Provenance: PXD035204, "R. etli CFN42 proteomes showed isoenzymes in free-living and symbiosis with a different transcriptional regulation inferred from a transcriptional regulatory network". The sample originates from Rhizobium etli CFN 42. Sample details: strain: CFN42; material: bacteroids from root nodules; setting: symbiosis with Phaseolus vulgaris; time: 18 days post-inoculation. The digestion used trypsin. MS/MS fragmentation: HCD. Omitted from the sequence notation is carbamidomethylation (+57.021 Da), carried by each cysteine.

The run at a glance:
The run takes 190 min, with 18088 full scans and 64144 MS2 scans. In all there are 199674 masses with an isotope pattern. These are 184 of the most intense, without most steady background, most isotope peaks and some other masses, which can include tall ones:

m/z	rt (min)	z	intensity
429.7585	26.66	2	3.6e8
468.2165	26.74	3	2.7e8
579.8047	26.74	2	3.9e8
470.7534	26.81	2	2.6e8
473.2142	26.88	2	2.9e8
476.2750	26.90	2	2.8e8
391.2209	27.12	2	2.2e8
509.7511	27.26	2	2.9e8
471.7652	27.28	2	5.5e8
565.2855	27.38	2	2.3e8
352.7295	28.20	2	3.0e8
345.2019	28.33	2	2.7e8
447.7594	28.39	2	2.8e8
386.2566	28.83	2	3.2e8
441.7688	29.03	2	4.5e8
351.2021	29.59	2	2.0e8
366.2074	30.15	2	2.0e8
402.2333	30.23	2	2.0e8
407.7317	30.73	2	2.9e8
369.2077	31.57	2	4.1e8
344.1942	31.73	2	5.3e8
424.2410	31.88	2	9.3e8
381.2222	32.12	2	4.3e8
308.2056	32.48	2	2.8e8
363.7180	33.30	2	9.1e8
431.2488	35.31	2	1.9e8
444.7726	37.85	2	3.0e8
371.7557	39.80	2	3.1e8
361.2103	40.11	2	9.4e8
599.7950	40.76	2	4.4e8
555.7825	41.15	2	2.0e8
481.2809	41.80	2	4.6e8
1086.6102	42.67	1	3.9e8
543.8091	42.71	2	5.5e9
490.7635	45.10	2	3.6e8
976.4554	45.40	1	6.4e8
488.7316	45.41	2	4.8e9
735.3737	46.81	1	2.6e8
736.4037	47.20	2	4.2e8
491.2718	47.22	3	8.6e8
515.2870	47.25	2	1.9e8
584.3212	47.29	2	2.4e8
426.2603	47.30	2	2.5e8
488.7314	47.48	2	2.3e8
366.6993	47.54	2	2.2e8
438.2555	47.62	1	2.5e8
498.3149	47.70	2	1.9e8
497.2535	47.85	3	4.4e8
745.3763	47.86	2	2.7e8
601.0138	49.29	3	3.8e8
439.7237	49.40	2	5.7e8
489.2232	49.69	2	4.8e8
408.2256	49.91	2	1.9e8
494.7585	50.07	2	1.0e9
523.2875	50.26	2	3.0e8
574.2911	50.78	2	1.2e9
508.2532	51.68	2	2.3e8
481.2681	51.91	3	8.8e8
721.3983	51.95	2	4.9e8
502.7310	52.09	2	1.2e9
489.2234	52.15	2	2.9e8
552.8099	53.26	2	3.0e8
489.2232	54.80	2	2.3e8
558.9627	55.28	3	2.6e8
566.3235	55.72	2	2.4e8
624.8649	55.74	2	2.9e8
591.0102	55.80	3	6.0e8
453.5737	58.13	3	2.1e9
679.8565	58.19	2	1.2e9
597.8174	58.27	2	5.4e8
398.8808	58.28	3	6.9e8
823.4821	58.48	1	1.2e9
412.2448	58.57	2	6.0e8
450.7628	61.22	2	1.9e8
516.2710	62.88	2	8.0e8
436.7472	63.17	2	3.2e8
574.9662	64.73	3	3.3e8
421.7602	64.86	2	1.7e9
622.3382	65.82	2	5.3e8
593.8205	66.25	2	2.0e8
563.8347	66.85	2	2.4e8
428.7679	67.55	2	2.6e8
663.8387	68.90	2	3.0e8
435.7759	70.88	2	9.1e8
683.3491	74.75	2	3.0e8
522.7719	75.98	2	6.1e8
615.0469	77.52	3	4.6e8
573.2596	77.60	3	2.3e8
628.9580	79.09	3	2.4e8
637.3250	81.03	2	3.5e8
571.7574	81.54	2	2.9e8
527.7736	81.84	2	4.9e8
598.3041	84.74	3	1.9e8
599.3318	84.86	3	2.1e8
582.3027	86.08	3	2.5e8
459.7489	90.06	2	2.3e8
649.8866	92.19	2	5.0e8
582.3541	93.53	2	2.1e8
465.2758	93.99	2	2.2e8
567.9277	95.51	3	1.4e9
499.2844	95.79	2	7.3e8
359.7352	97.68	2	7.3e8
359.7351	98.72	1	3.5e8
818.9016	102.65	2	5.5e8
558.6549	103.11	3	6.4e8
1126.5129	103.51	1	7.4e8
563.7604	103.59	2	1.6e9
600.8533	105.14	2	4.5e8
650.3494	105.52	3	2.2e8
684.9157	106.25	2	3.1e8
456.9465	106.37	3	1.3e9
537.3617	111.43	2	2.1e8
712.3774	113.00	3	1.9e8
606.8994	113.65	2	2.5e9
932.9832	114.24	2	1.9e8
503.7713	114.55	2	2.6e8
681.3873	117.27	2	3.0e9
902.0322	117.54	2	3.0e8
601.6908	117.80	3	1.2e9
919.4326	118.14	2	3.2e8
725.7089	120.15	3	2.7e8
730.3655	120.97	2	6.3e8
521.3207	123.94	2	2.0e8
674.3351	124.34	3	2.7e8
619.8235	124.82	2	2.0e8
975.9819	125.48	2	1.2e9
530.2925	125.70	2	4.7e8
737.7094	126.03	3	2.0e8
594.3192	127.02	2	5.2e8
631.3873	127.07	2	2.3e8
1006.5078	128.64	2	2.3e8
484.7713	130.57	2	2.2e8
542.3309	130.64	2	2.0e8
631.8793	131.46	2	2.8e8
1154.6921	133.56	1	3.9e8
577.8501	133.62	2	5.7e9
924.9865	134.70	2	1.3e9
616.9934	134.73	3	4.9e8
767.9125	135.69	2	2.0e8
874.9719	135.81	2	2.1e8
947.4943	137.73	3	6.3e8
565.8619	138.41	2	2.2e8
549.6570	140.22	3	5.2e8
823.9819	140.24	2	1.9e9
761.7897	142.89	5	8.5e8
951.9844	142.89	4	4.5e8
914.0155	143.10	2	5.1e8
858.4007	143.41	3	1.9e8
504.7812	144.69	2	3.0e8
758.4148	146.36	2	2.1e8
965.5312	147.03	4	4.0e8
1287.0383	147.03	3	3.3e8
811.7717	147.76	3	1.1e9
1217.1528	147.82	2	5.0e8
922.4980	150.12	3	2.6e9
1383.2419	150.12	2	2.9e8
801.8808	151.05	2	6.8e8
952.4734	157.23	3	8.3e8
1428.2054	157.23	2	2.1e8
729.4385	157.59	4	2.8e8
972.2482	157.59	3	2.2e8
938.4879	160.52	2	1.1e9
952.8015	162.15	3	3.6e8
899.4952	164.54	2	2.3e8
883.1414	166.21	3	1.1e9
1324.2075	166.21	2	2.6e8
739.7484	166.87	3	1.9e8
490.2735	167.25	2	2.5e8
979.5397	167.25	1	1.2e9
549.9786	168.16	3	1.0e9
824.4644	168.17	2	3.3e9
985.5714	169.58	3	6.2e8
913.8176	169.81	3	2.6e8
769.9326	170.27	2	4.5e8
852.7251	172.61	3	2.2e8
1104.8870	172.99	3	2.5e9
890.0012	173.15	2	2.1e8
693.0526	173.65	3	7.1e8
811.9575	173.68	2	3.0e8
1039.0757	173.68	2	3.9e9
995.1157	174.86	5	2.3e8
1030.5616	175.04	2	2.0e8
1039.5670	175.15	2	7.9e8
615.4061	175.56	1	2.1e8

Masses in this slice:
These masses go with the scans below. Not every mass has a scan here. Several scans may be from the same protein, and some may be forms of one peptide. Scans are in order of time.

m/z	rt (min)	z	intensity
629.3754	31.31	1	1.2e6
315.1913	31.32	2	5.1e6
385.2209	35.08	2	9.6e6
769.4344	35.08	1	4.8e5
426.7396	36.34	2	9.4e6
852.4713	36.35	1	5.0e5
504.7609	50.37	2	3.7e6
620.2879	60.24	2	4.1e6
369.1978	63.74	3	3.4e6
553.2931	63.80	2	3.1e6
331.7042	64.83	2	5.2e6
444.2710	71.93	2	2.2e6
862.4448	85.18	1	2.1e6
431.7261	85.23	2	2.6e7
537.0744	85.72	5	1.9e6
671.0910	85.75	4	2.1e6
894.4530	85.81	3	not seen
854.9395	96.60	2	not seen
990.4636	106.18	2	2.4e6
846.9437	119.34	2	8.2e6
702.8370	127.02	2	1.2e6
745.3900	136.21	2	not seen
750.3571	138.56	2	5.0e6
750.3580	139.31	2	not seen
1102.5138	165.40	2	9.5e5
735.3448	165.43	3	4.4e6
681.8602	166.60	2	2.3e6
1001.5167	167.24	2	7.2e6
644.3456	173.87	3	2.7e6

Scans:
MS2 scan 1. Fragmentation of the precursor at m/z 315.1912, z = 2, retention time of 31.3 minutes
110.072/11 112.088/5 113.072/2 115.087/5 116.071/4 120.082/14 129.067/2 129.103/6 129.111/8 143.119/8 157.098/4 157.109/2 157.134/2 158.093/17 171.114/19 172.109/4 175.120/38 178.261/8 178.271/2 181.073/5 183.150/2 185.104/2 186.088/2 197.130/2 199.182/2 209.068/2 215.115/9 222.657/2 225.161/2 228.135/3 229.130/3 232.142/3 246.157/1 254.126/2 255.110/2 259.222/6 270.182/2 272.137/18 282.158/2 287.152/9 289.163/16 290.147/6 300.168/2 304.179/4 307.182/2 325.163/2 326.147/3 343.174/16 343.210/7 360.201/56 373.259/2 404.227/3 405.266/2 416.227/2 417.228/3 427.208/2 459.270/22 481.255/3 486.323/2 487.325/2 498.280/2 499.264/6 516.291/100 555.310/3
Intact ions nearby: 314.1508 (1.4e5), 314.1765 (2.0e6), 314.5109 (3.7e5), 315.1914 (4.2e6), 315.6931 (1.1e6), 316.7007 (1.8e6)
Peak labels: 175.120 = y1 +R, 232.142 = y2 +G, 289.163 = y3 +G, 360.201 = y4 +A, 459.270 = y5 +V, 516.291 = y6 +G, 171.114 = b2 +IG, 270.182 = b3 +V, 157.109 = y1-H2O, 158.093 = y1-NH3, 215.115 = y2-NH3, 272.137 = y3-NH3, 343.174 = y4-NH3, 499.264 = y6-NH3, 143.119 = a2, 129.067 = int. AG, 129.103 = int. GV-CO, 157.098 = int. GV, 186.088 = int. AGG, 228.135 = int. GVA, 112.088 = Imm-R-NH3
Rank 1: IGVAGGR
Probability correct: 99%
From: tetrahydrofolate synthase (folC, Q2KE79)

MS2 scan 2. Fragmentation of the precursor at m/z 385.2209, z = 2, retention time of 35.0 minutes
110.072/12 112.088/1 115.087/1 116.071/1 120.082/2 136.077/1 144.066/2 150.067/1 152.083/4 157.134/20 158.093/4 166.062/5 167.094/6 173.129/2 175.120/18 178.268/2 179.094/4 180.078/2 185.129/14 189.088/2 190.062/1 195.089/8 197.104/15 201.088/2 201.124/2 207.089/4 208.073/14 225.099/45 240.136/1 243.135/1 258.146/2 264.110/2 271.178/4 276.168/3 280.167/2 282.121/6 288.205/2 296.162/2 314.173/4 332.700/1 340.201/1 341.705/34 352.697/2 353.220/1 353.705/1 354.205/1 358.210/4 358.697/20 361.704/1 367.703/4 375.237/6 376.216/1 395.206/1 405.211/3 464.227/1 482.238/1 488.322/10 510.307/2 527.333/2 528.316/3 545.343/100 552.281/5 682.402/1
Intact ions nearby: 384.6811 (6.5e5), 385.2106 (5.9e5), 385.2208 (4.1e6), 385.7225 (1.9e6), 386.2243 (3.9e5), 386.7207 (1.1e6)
Peak labels: 175.120 = y1 +R, 288.205 = y2 +L, 375.237 = y3 +S, 488.322 = y4 +L, 545.343 = y5 +G, 682.402 = y6 +H, 341.705 = y6²⁺, 225.099 = b2 +SH, 282.121 = b3 +G, 395.206 = b4 +L, 482.238 = b5 +S, 158.093 = y1-NH3, 271.178 = y2-NH3, 358.210 = y3-NH3, 527.333 = y5-H2O, 528.316 = y5-NH3, 332.700 = y6-H2O²⁺, 207.089 = b2-H2O, 264.110 = b3-H2O, 464.227 = b5-H2O, 197.104 = a2, 376.216 = parent-H2O²⁺, 167.094 = int. HG-CO, 173.129 = int. LS-CO, 195.089 = int. HG, 201.124 = int. LS, 240.136 = int. GLS-H2O, 258.146 = int. GLS, 110.072 = Imm-H, 112.088 = Imm-R-NH3
Rank 1: SHGLSLR
Probability correct: 99%
From: 2-dehydropantoate 2-reductase (RHE_CH01710, Q2K9I1)

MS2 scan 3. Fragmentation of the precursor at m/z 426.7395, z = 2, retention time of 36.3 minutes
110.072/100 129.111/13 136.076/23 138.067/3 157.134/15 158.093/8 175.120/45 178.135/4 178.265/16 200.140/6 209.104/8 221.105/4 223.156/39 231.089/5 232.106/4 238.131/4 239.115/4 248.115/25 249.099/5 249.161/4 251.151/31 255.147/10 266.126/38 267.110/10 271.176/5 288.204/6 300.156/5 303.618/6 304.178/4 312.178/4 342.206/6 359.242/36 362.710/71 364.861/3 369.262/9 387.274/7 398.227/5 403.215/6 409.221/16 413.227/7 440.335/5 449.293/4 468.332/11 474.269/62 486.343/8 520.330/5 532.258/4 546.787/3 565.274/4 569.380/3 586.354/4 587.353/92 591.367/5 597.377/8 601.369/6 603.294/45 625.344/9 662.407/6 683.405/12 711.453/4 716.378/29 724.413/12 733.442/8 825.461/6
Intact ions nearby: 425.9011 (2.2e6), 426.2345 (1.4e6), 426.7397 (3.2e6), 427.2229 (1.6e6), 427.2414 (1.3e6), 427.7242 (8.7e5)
Peak labels: 175.120 = y1 +R, 288.204 = y2 +I, 359.242 = y3 +A, 474.269 = y4 +D, 587.353 = y5 +L, 724.413 = y6 +H, 362.710 = y6²⁺, 398.227 = y7²⁺ +A, 266.126 = b3 +GAH, 565.274 = b6 +LDA, 158.093 = y1-NH3, 271.176 = y2-NH3, 248.115 = b3-H2O, 238.131 = a3, 209.104 = int. AH, 300.156 = int. LDA, 110.072 = Imm-H
Rank 1: GAHLDAIR
Probability correct: 99%
From: 2-dehydropantoate 2-reductase (RHE_CH01710, Q2K9I1)
Looks chimeric with: HLAEMPR (2+, m/z 427.22): 251.151 = b2, 403.215 = y3, 532.258 = y4, 603.294 = y5, 716.378 = y6

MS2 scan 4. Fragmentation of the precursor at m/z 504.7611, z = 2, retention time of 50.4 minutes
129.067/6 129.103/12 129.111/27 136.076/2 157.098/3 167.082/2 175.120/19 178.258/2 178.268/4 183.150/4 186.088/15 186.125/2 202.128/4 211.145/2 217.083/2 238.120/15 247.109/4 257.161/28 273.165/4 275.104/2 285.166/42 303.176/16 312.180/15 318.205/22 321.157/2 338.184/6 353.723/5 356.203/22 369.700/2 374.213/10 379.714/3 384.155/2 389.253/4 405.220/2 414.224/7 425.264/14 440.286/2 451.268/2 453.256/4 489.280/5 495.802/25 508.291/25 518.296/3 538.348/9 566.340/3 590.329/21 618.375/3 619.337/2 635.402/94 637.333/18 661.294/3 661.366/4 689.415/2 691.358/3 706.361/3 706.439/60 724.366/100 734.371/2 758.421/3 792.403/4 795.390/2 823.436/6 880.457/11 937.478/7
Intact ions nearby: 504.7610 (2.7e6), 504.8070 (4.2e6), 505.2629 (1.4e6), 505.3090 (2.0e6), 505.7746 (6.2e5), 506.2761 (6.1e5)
Peak labels: 175.120 = y1 +R, 338.184 = y2 +Y, 451.268 = y3 +I, 508.291 = y4 +G, 637.333 = y5 +E, 724.366 = y6 +S, 823.436 = y7 +V, 880.457 = y8 +G, 937.478 = y9 +G, 129.067 = b2 +AG, 186.088 = b3 +G, 321.157 = y2-NH3, 706.361 = y6-H2O, 136.076 = Imm-Y
Rank 1: AGGVSEGIYR
Probability correct: 99%
From: Purine nucleoside phosphorylase (RHE_CH03020, Q2K5U9)

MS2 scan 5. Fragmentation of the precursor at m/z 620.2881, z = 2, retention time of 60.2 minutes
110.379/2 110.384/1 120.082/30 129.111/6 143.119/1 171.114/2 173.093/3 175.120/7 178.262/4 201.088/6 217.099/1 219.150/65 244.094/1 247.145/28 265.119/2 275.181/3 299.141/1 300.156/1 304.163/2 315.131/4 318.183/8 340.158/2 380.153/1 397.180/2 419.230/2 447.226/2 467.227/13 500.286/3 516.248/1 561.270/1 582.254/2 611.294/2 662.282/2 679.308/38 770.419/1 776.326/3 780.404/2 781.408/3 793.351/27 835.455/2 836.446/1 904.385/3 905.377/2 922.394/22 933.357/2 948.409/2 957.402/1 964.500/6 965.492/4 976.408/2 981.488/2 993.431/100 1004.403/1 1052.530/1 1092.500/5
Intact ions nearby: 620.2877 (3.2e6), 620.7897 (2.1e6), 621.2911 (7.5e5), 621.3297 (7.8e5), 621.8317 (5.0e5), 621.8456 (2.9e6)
Peak labels: 175.120 = y1 +R, 304.163 = y2 +E, 467.227 = y3 +Y, 582.254 = y4 +D, 679.308 = y5 +P, 340.158 = y5²⁺, 793.351 = y6 +N, 397.180 = y6²⁺, 922.394 = y7 +E, 993.431 = y8 +A, 1092.500 = y9 +V, 247.145 = b2 +FV, 318.183 = b3 +A, 447.226 = b4 +E, 561.270 = b5 +N, 662.282 = y5-NH3, 776.326 = y6-NH3, 904.385 = y7-H2O, 976.408 = y8-NH3, 219.150 = a2, 419.230 = a4, 143.119 = int. VA-CO, 171.114 = int. VA, 173.093 = int. AE-CO, 201.088 = int. AE, 244.094 = int. EN, 300.156 = int. VAE, 315.131 = int. AEN, 120.082 = Imm-F
Rank 1: FVAENPDYER
Probability correct: 99%
From: Purine nucleoside phosphorylase (RHE_CH03020, Q2K5U9)

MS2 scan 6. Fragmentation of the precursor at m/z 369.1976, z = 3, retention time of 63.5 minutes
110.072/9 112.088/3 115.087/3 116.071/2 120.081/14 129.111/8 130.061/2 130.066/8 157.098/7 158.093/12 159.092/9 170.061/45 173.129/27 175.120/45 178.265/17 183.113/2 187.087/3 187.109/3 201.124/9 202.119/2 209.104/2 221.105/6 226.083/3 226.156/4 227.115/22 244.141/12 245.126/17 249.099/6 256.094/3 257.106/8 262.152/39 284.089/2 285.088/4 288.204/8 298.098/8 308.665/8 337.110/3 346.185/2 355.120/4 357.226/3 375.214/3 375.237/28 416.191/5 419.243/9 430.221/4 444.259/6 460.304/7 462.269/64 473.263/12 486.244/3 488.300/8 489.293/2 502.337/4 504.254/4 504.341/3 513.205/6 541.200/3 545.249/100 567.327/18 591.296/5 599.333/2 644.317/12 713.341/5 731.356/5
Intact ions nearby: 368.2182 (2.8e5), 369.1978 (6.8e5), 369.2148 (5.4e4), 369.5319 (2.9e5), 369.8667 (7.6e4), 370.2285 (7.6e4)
Peak labels: 175.120 = y1 +R, 262.152 = y2 +S, 375.237 = y3 +I, 462.269 = y4 +S, 244.141 = b2 +SR, 430.221 = b3 +W, 545.249 = b4 +D, 644.317 = b5 +V, 731.356 = b6 +S, 158.093 = y1-NH3, 245.126 = y2-NH3, 357.226 = y3-H2O, 444.259 = y4-H2O, 227.115 = b2-NH3, 713.341 = b6-H2O, 173.129 = int. SI-CO, 183.113 = int. SI-H2O, 187.109 = int. VS, 201.124 = int. SI, 112.088 = Imm-R-NH3, 159.092 = Imm-W
Rank 1: SRWDVSISR
Probability correct: 99%
From: Hypothetical conserved protein (RHE_CH03024, Q2K5U5)

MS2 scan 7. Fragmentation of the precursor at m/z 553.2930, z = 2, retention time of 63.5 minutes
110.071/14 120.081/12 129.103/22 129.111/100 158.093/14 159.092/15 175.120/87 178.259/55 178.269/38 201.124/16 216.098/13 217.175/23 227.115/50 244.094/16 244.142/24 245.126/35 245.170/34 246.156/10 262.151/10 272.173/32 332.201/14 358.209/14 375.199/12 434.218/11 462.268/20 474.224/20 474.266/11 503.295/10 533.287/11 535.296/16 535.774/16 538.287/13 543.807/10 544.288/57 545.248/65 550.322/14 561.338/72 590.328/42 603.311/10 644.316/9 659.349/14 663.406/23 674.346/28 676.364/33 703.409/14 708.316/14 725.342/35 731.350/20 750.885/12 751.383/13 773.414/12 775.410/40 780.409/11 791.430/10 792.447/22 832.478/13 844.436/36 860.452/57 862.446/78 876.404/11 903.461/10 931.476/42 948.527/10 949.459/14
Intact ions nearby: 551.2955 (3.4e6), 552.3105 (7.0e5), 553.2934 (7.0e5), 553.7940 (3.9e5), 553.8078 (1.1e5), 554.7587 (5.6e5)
The same neutral mass as scan 6, in a different charge state and at about the same time. Recurring here: that scan's b2, b4, b5, b6, y1, y2 and y4.
Peak labels: 175.120 = y1 +R, 262.151 = y2 +S, 462.268 = y4 +SI, 561.338 = y5 +V, 676.364 = y6 +D, 862.446 = y7 +W, 244.142 = b2 +SR, 545.248 = b4 +WD, 644.316 = b5 +V, 731.350 = b6 +S, 844.436 = b7 +I, 931.476 = b8 +S, 158.093 = y1-NH3, 245.126 = y2-NH3, 358.209 = y3-NH3, 227.115 = b2-NH3, 544.288 = parent-H2O²⁺, 201.124 = int. SI, 159.092 = Imm-W
Rank 1: SRWDVSISR
Probability correct: 99%
From: Hypothetical conserved protein (RHE_CH03024, Q2K5U5)

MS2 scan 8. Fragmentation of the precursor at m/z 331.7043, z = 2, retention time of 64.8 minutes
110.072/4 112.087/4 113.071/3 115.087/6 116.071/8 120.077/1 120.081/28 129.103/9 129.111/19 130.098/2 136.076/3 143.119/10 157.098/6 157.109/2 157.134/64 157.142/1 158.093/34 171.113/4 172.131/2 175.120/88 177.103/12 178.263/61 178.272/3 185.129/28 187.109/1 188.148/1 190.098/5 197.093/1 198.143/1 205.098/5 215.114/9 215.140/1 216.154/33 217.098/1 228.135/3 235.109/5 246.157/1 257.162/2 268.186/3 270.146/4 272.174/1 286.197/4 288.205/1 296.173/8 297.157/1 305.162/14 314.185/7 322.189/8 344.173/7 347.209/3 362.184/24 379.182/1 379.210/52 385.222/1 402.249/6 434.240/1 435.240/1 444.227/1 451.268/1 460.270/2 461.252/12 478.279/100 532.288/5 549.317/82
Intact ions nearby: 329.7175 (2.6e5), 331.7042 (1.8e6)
Peak labels: no assignments
Rank 1: no confident match

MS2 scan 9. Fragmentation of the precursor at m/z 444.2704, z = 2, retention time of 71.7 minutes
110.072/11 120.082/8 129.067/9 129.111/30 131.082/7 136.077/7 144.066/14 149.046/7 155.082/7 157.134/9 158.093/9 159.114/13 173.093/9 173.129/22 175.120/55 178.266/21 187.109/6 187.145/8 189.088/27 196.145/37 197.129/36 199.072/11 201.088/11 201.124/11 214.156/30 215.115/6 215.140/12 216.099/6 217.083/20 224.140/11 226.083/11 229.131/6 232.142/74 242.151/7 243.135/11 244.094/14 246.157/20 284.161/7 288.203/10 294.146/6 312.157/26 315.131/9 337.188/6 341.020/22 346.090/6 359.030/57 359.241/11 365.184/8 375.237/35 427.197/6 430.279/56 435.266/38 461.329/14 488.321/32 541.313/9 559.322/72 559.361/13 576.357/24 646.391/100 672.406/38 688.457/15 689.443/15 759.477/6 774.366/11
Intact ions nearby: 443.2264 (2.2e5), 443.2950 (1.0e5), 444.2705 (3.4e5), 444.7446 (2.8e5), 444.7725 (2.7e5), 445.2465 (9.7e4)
Peak labels: 175.120 = y1 +R, 288.203 = y2 +I, 375.237 = y3 +S, 488.321 = y4 +I, 559.361 = y5 +A, 646.391 = y6 +S, 759.477 = y7 +I, 242.151 = b2 +QI, 158.093 = y1-NH3, 224.140 = b2-H2O, 312.157 = b3-NH3, 214.156 = a2, 435.266 = parent-H2O²⁺
Rank 1: QISAISIR
Probability correct: 95%
Other candidates: QLSALSLR (confidence 5%)
The I/L forms fit the peaks equally well.
From: Purine nucleoside phosphorylase (RHE_CH03020, Q2K5U9)

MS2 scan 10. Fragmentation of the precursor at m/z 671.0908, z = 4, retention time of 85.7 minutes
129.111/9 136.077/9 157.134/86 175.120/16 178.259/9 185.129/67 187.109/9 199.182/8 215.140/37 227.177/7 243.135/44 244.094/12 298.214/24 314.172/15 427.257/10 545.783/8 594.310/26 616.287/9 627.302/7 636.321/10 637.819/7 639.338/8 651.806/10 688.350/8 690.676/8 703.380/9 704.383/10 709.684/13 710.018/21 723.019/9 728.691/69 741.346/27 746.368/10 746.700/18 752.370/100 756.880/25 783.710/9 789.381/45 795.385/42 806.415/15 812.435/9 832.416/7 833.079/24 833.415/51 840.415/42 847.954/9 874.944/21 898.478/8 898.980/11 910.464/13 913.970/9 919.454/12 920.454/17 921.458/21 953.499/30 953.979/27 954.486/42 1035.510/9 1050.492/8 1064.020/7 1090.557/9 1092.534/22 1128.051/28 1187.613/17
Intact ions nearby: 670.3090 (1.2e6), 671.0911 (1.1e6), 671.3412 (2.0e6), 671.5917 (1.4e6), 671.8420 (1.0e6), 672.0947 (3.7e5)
Peak labels: 175.120 = y1 +R, 627.302 = y4 +WHE, 741.346 = y5 +N, 840.415 = y6 +V, 953.499 = y7 +L, 1090.557 = y8 +H, 545.783 = y8²⁺, 1187.613 = y9 +P, 594.310 = y9²⁺, 688.350 = y11²⁺ +TS, 756.880 = y12²⁺ +H, 806.415 = y13²⁺ +V, 874.944 = y14²⁺ +H, 910.464 = y15²⁺ +A, 953.979 = y16²⁺ +S, 636.321 = y16³⁺, 1035.510 = y17²⁺ +Y, 690.676 = y17³⁺, 1064.020 = y18²⁺ +G, 709.684 = y18³⁺, 1092.534 = y19²⁺ +G, 728.691 = y19³⁺, 1128.051 = y20²⁺ +A, 752.370 = y20³⁺, 795.385 = y21³⁺ +E, 833.079 = y22³⁺ +L, 185.129 = b2 +AL, 298.214 = b3 +L, 427.257 = b4 +E, 157.134 = a2, 199.182 = int. LL-CO, 215.140 = int. LE-CO, 227.177 = int. LL, 243.135 = int. LE, 314.172 = int. LEA, 136.077 = Imm-Y, 710.018 = y18³⁺+i, 833.415 = y22³⁺+i, 954.486 = y16²⁺+i
Rank 1: ALLEAGGYSAHVHTSPHLVNWHER
Probability correct: 99%
From: tetrahydrofolate synthase (folC, Q2KE79)

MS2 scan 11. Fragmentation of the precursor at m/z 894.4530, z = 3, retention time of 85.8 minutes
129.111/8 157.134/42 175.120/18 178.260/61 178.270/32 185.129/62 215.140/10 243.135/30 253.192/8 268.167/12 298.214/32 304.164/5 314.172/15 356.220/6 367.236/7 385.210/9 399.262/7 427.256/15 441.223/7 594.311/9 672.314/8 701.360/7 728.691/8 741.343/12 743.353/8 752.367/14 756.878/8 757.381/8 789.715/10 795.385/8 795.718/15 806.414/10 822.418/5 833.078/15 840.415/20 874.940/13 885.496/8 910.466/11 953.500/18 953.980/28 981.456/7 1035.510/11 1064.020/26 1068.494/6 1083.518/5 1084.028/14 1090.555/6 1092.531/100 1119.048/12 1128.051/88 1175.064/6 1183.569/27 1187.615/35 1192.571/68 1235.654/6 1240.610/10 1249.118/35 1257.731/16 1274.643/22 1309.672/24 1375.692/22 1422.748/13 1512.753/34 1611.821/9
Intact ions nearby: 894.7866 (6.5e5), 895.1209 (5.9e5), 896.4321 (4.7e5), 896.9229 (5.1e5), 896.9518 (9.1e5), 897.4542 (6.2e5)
Same neutral mass as scan 10, at another charge and at about the same time. The peaks in common include scan 10's y15²⁺, y16²⁺, y17²⁺, y18²⁺, y19²⁺, y20²⁺, y21³⁺ and y22³⁺.
Peak labels: 175.120 = y1 +R, 304.164 = y2 +E, 441.223 = y3 +H, 741.343 = y5 +NW, 840.415 = y6 +V, 953.500 = y7 +L, 1090.555 = y8 +H, 1187.615 = y9 +P, 594.311 = y9²⁺, 1274.643 = y10 +S, 1375.692 = y11 +T, 1512.753 = y12 +H, 756.878 = y12²⁺, 1611.821 = y13 +V, 806.414 = y13²⁺, 874.940 = y14²⁺ +H, 910.466 = y15²⁺ +A, 953.980 = y16²⁺ +S, 1035.510 = y17²⁺ +Y, 1064.020 = y18²⁺ +G, 1092.531 = y19²⁺ +G, 1128.051 = y20²⁺ +A, 1192.571 = y21²⁺ +E, 795.385 = y21³⁺, 1249.118 = y22²⁺ +L, 833.078 = y22³⁺, 185.129 = b2 +AL, 298.214 = b3 +L, 427.256 = b4 +E, 1083.518 = y19-H2O²⁺, 1084.028 = y19-NH3²⁺, 1119.048 = y20-H2O²⁺, 1183.569 = y21-H2O²⁺, 1240.610 = y22-NH3²⁺, 157.134 = a2, 399.262 = a4, 215.140 = int. LE-CO, 243.135 = int. LE, 314.172 = int. LEA, 356.220 = int. LLE, 757.381 = y12²⁺+i, 795.718 = y21³⁺+i
Rank 1: ALLEAGGYSAHVHTSPHLVNWHER
Probability correct: 99%
From: tetrahydrofolate synthase (folC, Q2KE79)

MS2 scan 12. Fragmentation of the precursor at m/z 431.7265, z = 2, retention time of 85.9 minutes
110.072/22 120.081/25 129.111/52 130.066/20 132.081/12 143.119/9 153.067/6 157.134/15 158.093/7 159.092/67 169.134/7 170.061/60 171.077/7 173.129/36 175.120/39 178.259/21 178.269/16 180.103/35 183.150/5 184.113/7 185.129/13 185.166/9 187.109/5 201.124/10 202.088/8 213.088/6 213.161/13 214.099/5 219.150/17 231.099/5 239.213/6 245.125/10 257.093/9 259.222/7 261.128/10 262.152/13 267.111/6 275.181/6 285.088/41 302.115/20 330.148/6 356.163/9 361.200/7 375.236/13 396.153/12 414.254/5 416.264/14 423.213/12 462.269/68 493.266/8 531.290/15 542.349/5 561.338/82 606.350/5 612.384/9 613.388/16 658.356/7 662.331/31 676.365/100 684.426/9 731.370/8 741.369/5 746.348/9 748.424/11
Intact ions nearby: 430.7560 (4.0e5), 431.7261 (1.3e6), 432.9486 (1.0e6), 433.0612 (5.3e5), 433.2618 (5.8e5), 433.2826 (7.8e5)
Compared with scan 6, the neutral mass is about 243.13 Da lighter. Shared peaks include scan 6's y1, y2, y3 and y4. Shifted by that mass: scan 6's b4 to 302.115 (b2 here).
Peak labels: 175.120 = y1 +R, 262.152 = y2 +S, 375.236 = y3 +I, 462.269 = y4 +S, 561.338 = y5 +V, 676.365 = y6 +D, 302.115 = b2 +WD, 158.093 = y1-NH3, 245.125 = y2-NH3, 658.356 = y6-H2O, 423.213 = parent-NH3²⁺, 159.092 = Imm-W
Rank 1: WDVSISR
Probability correct: 99%
From: Hypothetical conserved protein (RHE_CH03024, Q2K5U5)

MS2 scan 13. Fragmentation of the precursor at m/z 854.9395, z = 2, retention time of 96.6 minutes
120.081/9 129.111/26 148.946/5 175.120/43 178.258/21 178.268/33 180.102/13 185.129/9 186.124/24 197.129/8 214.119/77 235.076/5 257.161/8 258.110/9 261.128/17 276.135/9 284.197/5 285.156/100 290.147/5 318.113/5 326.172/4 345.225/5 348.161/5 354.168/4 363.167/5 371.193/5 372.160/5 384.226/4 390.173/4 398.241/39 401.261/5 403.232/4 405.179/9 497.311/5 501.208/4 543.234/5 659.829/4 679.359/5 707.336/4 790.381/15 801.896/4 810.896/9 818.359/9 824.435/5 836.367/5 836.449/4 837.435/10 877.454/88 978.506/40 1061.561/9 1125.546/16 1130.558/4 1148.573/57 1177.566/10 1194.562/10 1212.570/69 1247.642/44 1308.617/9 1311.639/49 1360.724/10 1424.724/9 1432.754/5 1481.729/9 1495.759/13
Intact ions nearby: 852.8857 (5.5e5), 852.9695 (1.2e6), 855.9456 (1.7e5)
Peak labels: 175.120 = y1 +R, 345.225 = y3 +AV, 679.359 = y6 +GNY, 877.454 = y8 +PT, 978.506 = y9 +T, 1125.546 = y10 +M(+15.99), 1212.570 = y11 +S, 1311.639 = y12 +V, 1424.724 = y13 +I, 1495.759 = y14 +A, 214.119 = b2 +NV, 285.156 = b3 +A, 398.241 = b4 +I, 497.311 = b5 +V, 1148.573 = y11-CH4SO, 1194.562 = y11-H2O, 1247.642 = y12-CH4SO, 1360.724 = y13-CH4SO, 186.124 = a2, 257.161 = a3, 185.129 = int. AI, 235.076 = int. SM(+15.99), 284.197 = int. VAI
Rank 1: NVAIVSM(+15.99)TPTGNYAVR
Probability correct: 99%
From: Hypothetical conserved protein (RHE_CH02391, Q2K7L5)

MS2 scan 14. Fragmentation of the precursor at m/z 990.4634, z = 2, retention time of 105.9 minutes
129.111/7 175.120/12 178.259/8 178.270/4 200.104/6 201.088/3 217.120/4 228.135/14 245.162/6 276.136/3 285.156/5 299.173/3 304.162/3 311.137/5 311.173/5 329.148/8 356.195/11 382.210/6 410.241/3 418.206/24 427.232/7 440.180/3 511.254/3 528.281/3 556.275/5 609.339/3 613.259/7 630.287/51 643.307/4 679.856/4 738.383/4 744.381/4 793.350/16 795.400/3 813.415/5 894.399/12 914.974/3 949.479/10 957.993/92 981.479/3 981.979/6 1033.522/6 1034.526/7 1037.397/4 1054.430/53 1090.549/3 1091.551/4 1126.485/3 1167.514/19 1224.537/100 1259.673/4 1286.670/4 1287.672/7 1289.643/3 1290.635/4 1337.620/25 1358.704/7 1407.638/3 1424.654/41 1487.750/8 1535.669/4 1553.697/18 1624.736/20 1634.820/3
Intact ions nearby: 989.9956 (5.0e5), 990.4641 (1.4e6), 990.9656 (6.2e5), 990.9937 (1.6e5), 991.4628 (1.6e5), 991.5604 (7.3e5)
Peak labels: 175.120 = y1 +R, 304.162 = y2 +E, 418.206 = y3 +N, 630.287 = y5 +PD, 793.350 = y6 +Y, 894.399 = y7 +T, 1054.430 = y8 +C, 1167.514 = y9 +I, 1224.537 = y10 +G, 1337.620 = y11 +L, 1424.654 = y12 +S, 1553.697 = y13 +E, 1624.736 = y14 +A, 228.135 = b3 +AGV, 356.195 = b4 +Q, 427.232 = b5 +A, 556.275 = b6 +E, 643.307 = b7 +S, 813.415 = b9 +LG, 613.259 = y5-NH3, 1037.397 = y8-NH3, 1407.638 = y12-NH3, 738.383 = b8-H2O, 795.400 = b9-H2O, 528.281 = a6, 200.104 = int. QA, 201.088 = int. AE, 285.156 = int. GVQ, 299.173 = int. VQA, 311.137 = int. QAE-H2O, 329.148 = int. QAE
Rank 1: AGVQAESLGICTYPDNER
Probability correct: 99%
From: Purine nucleoside phosphorylase (RHE_CH03020, Q2K5U9)

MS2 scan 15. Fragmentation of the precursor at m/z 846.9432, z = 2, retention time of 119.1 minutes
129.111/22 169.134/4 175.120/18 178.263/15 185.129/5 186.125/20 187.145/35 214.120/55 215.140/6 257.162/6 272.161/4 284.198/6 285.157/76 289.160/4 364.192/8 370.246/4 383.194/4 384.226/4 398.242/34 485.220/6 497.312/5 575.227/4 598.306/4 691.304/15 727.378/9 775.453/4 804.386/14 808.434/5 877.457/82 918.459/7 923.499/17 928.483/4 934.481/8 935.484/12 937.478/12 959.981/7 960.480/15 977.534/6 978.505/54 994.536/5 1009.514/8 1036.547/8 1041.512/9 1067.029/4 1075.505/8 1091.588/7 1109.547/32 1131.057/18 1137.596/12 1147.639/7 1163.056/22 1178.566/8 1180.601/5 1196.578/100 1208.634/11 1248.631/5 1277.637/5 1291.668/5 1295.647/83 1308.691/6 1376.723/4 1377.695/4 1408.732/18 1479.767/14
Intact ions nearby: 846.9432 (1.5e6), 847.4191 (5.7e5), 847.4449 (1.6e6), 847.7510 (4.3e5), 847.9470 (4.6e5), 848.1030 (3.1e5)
Relative to scan 13, the neutral mass is about 15.99 Da lighter. Recurring here: scan 13's b2, b3, b4, b5, y1, y8 and y9. Shifted by that mass: scan 13's y10 to 1109.547, y11 to 1196.578, y12 to 1295.647, y13 to 1408.732, y14 to 1479.767.
Peak labels: 175.120 = y1 +R, 877.457 = y8, 978.505 = y9 +T, 1109.547 = y10 +M, 1196.578 = y11 +S, 1295.647 = y12 +V, 1408.732 = y13 +I, 1479.767 = y14 +A, 214.120 = b2 +NV, 285.157 = b3 +A, 398.242 = b4 +I, 497.312 = b5 +V, 1178.566 = y11-H2O, 1277.637 = y12-H2O, 186.125 = a2, 257.162 = a3, 370.246 = a4, 185.129 = int. AI, 284.198 = int. VAI
Rank 1: NVAIVSMTPTGNYAVR
Probability correct: 99%
From: Hypothetical conserved protein (RHE_CH02391, Q2K7L5)

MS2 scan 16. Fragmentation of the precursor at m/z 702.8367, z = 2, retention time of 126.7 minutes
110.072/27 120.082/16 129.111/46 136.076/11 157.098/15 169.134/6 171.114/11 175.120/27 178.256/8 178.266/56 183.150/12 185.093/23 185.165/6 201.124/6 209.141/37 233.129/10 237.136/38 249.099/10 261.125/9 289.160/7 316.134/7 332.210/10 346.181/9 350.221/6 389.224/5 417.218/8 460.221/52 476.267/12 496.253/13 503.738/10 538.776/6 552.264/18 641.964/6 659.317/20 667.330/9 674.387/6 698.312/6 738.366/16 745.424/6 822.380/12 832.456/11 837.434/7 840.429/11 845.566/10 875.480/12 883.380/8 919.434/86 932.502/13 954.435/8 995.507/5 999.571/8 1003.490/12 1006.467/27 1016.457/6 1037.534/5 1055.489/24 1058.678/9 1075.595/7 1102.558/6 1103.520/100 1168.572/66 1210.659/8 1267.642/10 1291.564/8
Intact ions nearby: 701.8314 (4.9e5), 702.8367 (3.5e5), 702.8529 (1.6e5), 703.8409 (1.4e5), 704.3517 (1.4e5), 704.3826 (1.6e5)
Peak labels: 175.120 = y1 +R, 496.253 = y4 +SFS, 659.317 = y5 +Y, 822.380 = y6 +Y, 919.434 = y7 +P, 460.221 = y7²⁺, 1006.467 = y8 +S, 503.738 = y8²⁺, 1103.520 = y9 +P, 552.264 = y9²⁺, 171.114 = b2 +LG, 316.134 = int. MPS, 120.082 = Imm-F, 136.076 = Imm-Y
Rank 1: LGMPSPYYSFSR
Probability correct: 99%
From: Probable phosphatase protein (RHE_CH01204, Q2KAX7)

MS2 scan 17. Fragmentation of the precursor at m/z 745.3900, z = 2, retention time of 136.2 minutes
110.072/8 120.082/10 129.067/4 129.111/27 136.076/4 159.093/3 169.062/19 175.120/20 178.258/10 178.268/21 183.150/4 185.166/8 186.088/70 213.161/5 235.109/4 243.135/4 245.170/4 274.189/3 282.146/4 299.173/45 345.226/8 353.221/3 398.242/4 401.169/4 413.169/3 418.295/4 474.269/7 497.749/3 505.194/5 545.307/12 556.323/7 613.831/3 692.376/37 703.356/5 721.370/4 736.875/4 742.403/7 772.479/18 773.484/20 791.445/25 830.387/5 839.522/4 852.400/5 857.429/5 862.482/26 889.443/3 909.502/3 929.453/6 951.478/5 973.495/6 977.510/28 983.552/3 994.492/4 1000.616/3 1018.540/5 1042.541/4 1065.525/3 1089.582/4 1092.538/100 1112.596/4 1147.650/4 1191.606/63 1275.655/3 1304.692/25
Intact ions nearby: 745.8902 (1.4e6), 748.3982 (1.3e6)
Peak labels: 175.120 = y1 +R, 274.189 = y2 +V, 345.226 = y3 +A, 474.269 = y4 +E, 545.307 = y5 +A, 692.376 = y6 +F, 791.445 = y7 +V, 862.482 = y8 +A, 977.510 = y9 +D, 1092.538 = y10 +D, 1191.606 = y11 +V, 1304.692 = y12 +L, 186.088 = b2 +GQ, 299.173 = b3 +L, 398.242 = b4 +V, 169.062 = b2-NH3, 282.146 = b3-NH3, 736.875 = parent-NH3²⁺, 185.166 = int. LV-CO, 213.161 = int. LV, 401.169 = int. VDDA, 120.082 = Imm-F
Rank 1: GQLVDDAVFAEAVR
Probability correct: 99%
From: tetrahydrofolate synthase (folC, Q2KE79)
Looks chimeric with: RIGDDAMAVLQAHDWPGNIR (3+, m/z 745.71): 556.323 = y5, 742.403 = y6, 830.387 = b8, 857.429 = y7, 929.453 = b9, 994.492 = y8, 1042.541 = b10, 1065.525 = y9

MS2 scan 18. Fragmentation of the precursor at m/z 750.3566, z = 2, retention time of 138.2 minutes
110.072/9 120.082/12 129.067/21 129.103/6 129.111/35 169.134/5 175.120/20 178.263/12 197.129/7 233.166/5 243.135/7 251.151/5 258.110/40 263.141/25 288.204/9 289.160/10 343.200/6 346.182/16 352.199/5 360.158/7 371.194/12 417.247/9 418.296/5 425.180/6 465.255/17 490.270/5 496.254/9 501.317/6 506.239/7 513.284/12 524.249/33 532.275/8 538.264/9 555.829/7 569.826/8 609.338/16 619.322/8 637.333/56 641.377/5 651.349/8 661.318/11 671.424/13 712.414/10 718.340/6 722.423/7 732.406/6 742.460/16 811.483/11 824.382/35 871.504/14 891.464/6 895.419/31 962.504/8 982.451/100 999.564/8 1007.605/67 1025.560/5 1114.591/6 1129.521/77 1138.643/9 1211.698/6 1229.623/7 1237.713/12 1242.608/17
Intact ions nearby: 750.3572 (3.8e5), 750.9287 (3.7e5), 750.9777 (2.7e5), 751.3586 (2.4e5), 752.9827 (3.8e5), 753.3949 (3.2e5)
Peak labels: 175.120 = y1 +R, 288.204 = y2 +L, 417.247 = y3 +E, 532.275 = y4 +D, 661.318 = y5 +E, 824.382 = y6 +Y, 895.419 = y7 +A, 982.451 = y8 +S, 1129.521 = y9 +F, 1242.608 = y10 +L, 129.067 = b2 +GA, 258.110 = b3 +E, 371.194 = b4 +L, 343.200 = a4, 243.135 = int. EL, 120.082 = Imm-F
Rank 1: GAELFSAYEDELR
Probability correct: 99%
From: Hypothetical conserved protein (RHE_CH02391, Q2K7L5)

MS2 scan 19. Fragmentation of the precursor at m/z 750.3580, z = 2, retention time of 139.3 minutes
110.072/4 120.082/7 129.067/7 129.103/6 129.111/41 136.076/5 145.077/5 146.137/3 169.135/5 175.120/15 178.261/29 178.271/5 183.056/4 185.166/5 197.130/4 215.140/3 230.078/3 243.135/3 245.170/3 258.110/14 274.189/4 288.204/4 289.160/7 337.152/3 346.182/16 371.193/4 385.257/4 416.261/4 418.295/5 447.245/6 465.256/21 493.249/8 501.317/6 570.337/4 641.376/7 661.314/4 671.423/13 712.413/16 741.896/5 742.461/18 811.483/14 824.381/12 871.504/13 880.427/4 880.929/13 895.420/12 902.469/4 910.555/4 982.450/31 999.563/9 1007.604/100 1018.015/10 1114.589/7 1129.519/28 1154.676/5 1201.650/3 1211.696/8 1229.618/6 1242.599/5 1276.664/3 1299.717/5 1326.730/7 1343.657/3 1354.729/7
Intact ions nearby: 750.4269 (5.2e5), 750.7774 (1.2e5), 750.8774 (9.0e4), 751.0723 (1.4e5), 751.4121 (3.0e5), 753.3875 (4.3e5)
Same precursor as scan 18. The peaks in common include that scan's y1, y2, y5, y6, y7, y8, y9 and y10.
Peak labels: 175.120 = y1 +R, 288.204 = y2 +L, 661.314 = y5 +EDE, 824.381 = y6 +Y, 895.420 = y7 +A, 982.450 = y8 +S, 1129.519 = y9 +F, 1242.599 = y10 +L, 129.067 = b2 +GA, 258.110 = b3 +E, 371.193 = b4 +L, 120.082 = Imm-F, 136.076 = Imm-Y
Rank 1: GAELFSAYEDELR
Probability correct: 99%
From: Hypothetical conserved protein (RHE_CH02391, Q2K7L5)

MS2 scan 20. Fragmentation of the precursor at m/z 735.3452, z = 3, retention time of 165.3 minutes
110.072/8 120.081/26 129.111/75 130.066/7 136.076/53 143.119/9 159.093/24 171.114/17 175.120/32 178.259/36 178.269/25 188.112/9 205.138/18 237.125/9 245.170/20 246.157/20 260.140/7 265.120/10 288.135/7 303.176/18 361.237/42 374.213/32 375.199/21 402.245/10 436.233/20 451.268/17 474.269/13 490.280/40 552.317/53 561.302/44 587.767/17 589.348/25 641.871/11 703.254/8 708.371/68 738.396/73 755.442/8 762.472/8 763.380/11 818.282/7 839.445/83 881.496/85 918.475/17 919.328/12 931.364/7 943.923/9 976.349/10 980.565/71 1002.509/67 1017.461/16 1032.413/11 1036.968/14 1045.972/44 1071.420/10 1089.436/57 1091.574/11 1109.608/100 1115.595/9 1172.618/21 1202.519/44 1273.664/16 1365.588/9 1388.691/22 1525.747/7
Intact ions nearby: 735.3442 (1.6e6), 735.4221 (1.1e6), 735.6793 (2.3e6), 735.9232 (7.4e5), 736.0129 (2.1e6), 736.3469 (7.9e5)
Peak labels: 175.120 = y1 +R, 451.268 = y3 +YL, 552.317 = y4 +T, 738.396 = y5 +W, 839.445 = y6 +T, 1002.509 = y7 +Y, 1115.595 = y8 +I, 1172.618 = y9 +G, 1273.664 = y10 +T, 1388.691 = y11 +D, 1525.747 = y12 +H, 763.380 = y12²⁺, 943.923 = y15²⁺ +DDM, 1017.461 = y16²⁺ +F, 1045.972 = y17²⁺ +G, 171.114 = b2 +IG, 931.364 = b8, 1032.413 = b9 +T, 1089.436 = b10 +G, 1202.519 = b11 +I, 1365.588 = b12 +Y, 1036.968 = y17-H2O²⁺, 1071.420 = b10-H2O, 143.119 = a2, 237.125 = int. YT-CO, 260.140 = int. TW-CO, 265.120 = int. YT, 288.135 = int. TW, 110.072 = Imm-H, 120.081 = Imm-F, 136.076 = Imm-Y, 159.093 = Imm-W
Rank 1: IGFDDMHDTGIYTWTYLR
Probability correct: 99%
From: Hypothetical conserved protein (RHE_CH02391, Q2K7L5)

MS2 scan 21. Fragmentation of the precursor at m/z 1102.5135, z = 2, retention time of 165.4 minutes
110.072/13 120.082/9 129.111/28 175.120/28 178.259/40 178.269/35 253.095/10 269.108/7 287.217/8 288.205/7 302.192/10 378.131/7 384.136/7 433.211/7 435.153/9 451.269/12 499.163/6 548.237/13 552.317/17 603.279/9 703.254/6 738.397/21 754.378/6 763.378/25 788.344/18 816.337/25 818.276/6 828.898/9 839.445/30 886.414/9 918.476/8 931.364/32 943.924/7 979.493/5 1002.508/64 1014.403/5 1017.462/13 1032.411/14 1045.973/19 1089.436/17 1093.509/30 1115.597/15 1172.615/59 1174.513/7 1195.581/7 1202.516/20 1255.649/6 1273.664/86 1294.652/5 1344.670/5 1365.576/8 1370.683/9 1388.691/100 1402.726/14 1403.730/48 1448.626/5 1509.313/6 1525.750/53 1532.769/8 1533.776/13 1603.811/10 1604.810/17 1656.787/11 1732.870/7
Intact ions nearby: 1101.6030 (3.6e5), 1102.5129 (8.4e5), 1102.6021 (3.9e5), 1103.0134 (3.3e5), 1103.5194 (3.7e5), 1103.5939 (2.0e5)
The same neutral mass as scan 20, in a different charge state and at about the same time. The peaks in common include that scan's y9, y10, y11, y12, y12²⁺, y15²⁺, y16²⁺ and y17²⁺.
Peak labels: 175.120 = y1 +R, 288.205 = y2 +L, 451.269 = y3 +Y, 552.317 = y4 +T, 738.397 = y5 +W, 839.445 = y6 +T, 1002.508 = y7 +Y, 1115.597 = y8 +I, 1172.615 = y9 +G, 1273.664 = y10 +T, 1388.691 = y11 +D, 1525.750 = y12 +H, 763.378 = y12²⁺, 1656.787 = y13 +M, 828.898 = y13²⁺, 886.414 = y14²⁺ +D, 943.924 = y15²⁺ +D, 1017.462 = y16²⁺ +F, 1045.973 = y17²⁺ +G, 433.211 = b4, 548.237 = b5 +D, 816.337 = b7 +MH, 931.364 = b8 +D, 1032.411 = b9 +T, 1089.436 = b10 +G, 1202.516 = b11 +I, 1365.576 = b12 +Y, 1255.649 = y10-H2O, 1370.683 = y11-H2O, 754.378 = y12-H2O²⁺, 1014.403 = b9-H2O, 1448.626 = b13-H2O, 788.344 = a7, 1093.509 = parent-H2O²⁺, 253.095 = int. HD, 269.108 = int. MH, 378.131 = int. FDD, 384.136 = int. DMH, 435.153 = int. GFDD, 499.163 = int. DDMH, 110.072 = Imm-H, 120.082 = Imm-F
Rank 1: IGFDDMHDTGIYTWTYLR
Probability correct: 99%
From: Hypothetical conserved protein (RHE_CH02391, Q2K7L5)

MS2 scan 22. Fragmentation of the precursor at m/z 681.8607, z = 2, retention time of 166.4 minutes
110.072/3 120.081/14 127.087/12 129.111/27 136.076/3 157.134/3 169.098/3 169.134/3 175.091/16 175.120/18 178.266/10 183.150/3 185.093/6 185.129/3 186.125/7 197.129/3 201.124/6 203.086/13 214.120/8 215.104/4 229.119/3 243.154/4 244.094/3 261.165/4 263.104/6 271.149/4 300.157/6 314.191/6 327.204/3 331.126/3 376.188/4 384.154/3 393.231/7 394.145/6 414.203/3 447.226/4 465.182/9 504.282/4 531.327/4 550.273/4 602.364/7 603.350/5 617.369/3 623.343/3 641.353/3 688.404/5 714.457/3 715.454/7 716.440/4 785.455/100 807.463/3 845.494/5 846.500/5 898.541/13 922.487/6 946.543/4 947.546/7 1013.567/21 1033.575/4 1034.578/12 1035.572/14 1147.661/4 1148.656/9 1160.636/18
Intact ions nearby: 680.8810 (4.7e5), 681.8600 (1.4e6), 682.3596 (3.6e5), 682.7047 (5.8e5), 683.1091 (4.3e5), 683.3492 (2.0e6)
Peak labels: 175.120 = y1 +R, 504.282 = y4 +TID, 617.369 = y5 +L, 688.404 = y6 +A, 785.455 = y7 +P, 393.231 = y7²⁺, 898.541 = y8 +L, 1013.567 = y9 +D, 1160.636 = y10 +F, 203.086 = b2 +AM, 465.182 = b4 +FD, 175.091 = a2, 157.134 = int. AL-CO, 169.098 = int. PA, 185.129 = int. AL, 201.124 = int. DL-CO, 229.119 = int. DL, 263.104 = int. FD, 376.188 = int. FDL, 394.145 = int. MFD, 120.081 = Imm-F
Rank 1: AMFDLPALTIDR
Probability correct: 99%
From: Purine nucleoside phosphorylase (RHE_CH03020, Q2K5U9)

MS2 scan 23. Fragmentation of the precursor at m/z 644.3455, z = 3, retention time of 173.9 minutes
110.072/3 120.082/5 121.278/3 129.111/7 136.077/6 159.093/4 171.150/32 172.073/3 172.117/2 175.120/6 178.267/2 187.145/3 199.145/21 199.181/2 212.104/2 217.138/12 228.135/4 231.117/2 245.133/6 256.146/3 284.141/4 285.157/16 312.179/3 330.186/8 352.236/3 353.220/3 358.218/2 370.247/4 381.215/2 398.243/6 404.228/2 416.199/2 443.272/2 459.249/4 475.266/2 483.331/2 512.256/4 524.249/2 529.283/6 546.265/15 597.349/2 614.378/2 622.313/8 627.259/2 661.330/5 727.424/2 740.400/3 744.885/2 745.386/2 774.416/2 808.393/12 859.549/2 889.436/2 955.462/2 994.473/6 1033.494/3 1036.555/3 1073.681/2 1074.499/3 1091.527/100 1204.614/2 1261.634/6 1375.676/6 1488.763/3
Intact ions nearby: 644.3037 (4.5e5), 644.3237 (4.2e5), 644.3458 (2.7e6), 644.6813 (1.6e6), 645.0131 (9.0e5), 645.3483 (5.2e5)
Peak labels: 175.120 = y1 +R, 312.179 = y2 +H, 459.249 = y3 +F, 622.313 = y4 +Y, 808.393 = y5 +W, 994.473 = y6 +W, 1091.527 = y7 +P, 546.265 = y7²⁺, 1204.614 = y8 +I, 1261.634 = y9 +G, 1375.676 = y10 +N, 1488.763 = y11 +L, 744.885 = y11²⁺, 199.145 = b2 +VV, 330.186 = b3 +M, 443.272 = b4 +I, 727.424 = b7 +LNG, 1074.499 = y7-NH3, 171.150 = a2, 172.073 = int. NG, 217.138 = int. MI-CO, 228.135 = int. LN, 231.117 = int. VM, 245.133 = int. MI, 256.146 = int. PW-CO, 284.141 = int. PW, 285.157 = int. LNG, 358.218 = int. MIL, 398.243 = int. ILNG, 110.072 = Imm-H, 120.082 = Imm-F, 136.077 = Imm-Y, 159.093 = Imm-W, 745.386 = y11²⁺+i
Rank 1: VVMILNGIPWWYFHR
Probability correct: 99%
From: 2-dehydropantoate 2-reductase (RHE_CH01710, Q2K9I1)

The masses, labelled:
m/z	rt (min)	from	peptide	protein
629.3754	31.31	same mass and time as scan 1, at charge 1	IGVAGGR	folC
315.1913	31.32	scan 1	IGVAGGR	folC
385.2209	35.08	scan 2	SHGLSLR	2-dehydropantoate 2-reductase (Q2K9I1)
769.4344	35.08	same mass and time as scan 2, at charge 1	SHGLSLR	2-dehydropantoate 2-reductase (Q2K9I1)
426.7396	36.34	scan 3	GAHLDAIR	2-dehydropantoate 2-reductase (Q2K9I1)
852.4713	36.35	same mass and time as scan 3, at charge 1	GAHLDAIR	2-dehydropantoate 2-reductase (Q2K9I1)
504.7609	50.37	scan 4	AGGVSEGIYR	Purine nucleoside phosphorylase (Q2K5U9)
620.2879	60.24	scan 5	FVAENPDYER	Purine nucleoside phosphorylase (Q2K5U9)
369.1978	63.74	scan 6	SRWDVSISR	Hypothetical conserved protein (Q2K5U5)
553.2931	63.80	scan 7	SRWDVSISR	Hypothetical conserved protein (Q2K5U5)
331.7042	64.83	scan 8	unknown	-
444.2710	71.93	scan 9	QISAISIR	Purine nucleoside phosphorylase (Q2K5U9)
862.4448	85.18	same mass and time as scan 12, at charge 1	WDVSISR	Hypothetical conserved protein (Q2K5U5)
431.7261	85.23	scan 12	WDVSISR	Hypothetical conserved protein (Q2K5U5)
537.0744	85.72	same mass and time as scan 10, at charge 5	ALLEAGGYSAHVHTSPHLVNWHER	folC
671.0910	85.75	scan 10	ALLEAGGYSAHVHTSPHLVNWHER	folC
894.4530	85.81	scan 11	ALLEAGGYSAHVHTSPHLVNWHER	folC
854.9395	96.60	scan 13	NVAIVSM(+15.99)TPTGNYAVR	Hypothetical conserved protein (Q2K7L5)
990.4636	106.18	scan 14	AGVQAESLGICTYPDNER	Purine nucleoside phosphorylase (Q2K5U9)
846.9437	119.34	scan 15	NVAIVSMTPTGNYAVR	Hypothetical conserved protein (Q2K7L5)
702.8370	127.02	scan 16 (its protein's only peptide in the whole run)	LGMPSPYYSFSR	Probable phosphatase protein (Q2KAX7) (rests on one peptide)
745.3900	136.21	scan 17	GQLVDDAVFAEAVR	folC
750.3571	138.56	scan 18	GAELFSAYEDELR	Hypothetical conserved protein (Q2K7L5)
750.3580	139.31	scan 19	GAELFSAYEDELR	Hypothetical conserved protein (Q2K7L5)
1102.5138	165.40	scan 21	IGFDDMHDTGIYTWTYLR	Hypothetical conserved protein (Q2K7L5)
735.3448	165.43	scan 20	IGFDDMHDTGIYTWTYLR	Hypothetical conserved protein (Q2K7L5)
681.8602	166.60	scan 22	AMFDLPALTIDR	Purine nucleoside phosphorylase (Q2K5U9)
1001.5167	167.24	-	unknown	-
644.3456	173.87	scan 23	VVMILNGIPWWYFHR	2-dehydropantoate 2-reductase (Q2K9I1)

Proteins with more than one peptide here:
- Scans 1, 10, 11 and 17: 3 peptides of tetrahydrofolate synthase (folC, Q2KE79). These scans cover residues 50-73 and 76-96 of its 431 residues.
- Scans 2, 3 and 23: 3 peptides of 2-dehydropantoate 2-reductase (RHE_CH01710, Q2K9I1). These scans cover residues 36-50 and 103-117 of its 332 residues.
- Scans 4, 5, 9, 14 and 22: 5 peptides of Purine nucleoside phosphorylase (RHE_CH03020, Q2K5U9). These scans cover residues 48-57, 202-211, 222-233, 237-254 and 272-279 of its 281 residues.
- Scans 6, 7 and 12: 2 peptides of Hypothetical conserved protein (RHE_CH03024, Q2K5U5). These scans cover residues 461-469 of its 512 residues.
- Scans 13, 15, 18, 19, 20 and 21: 3 peptides of Hypothetical conserved protein (RHE_CH02391, Q2K7L5). These scans cover residues 63-96 and 102-114 of its 127 residues.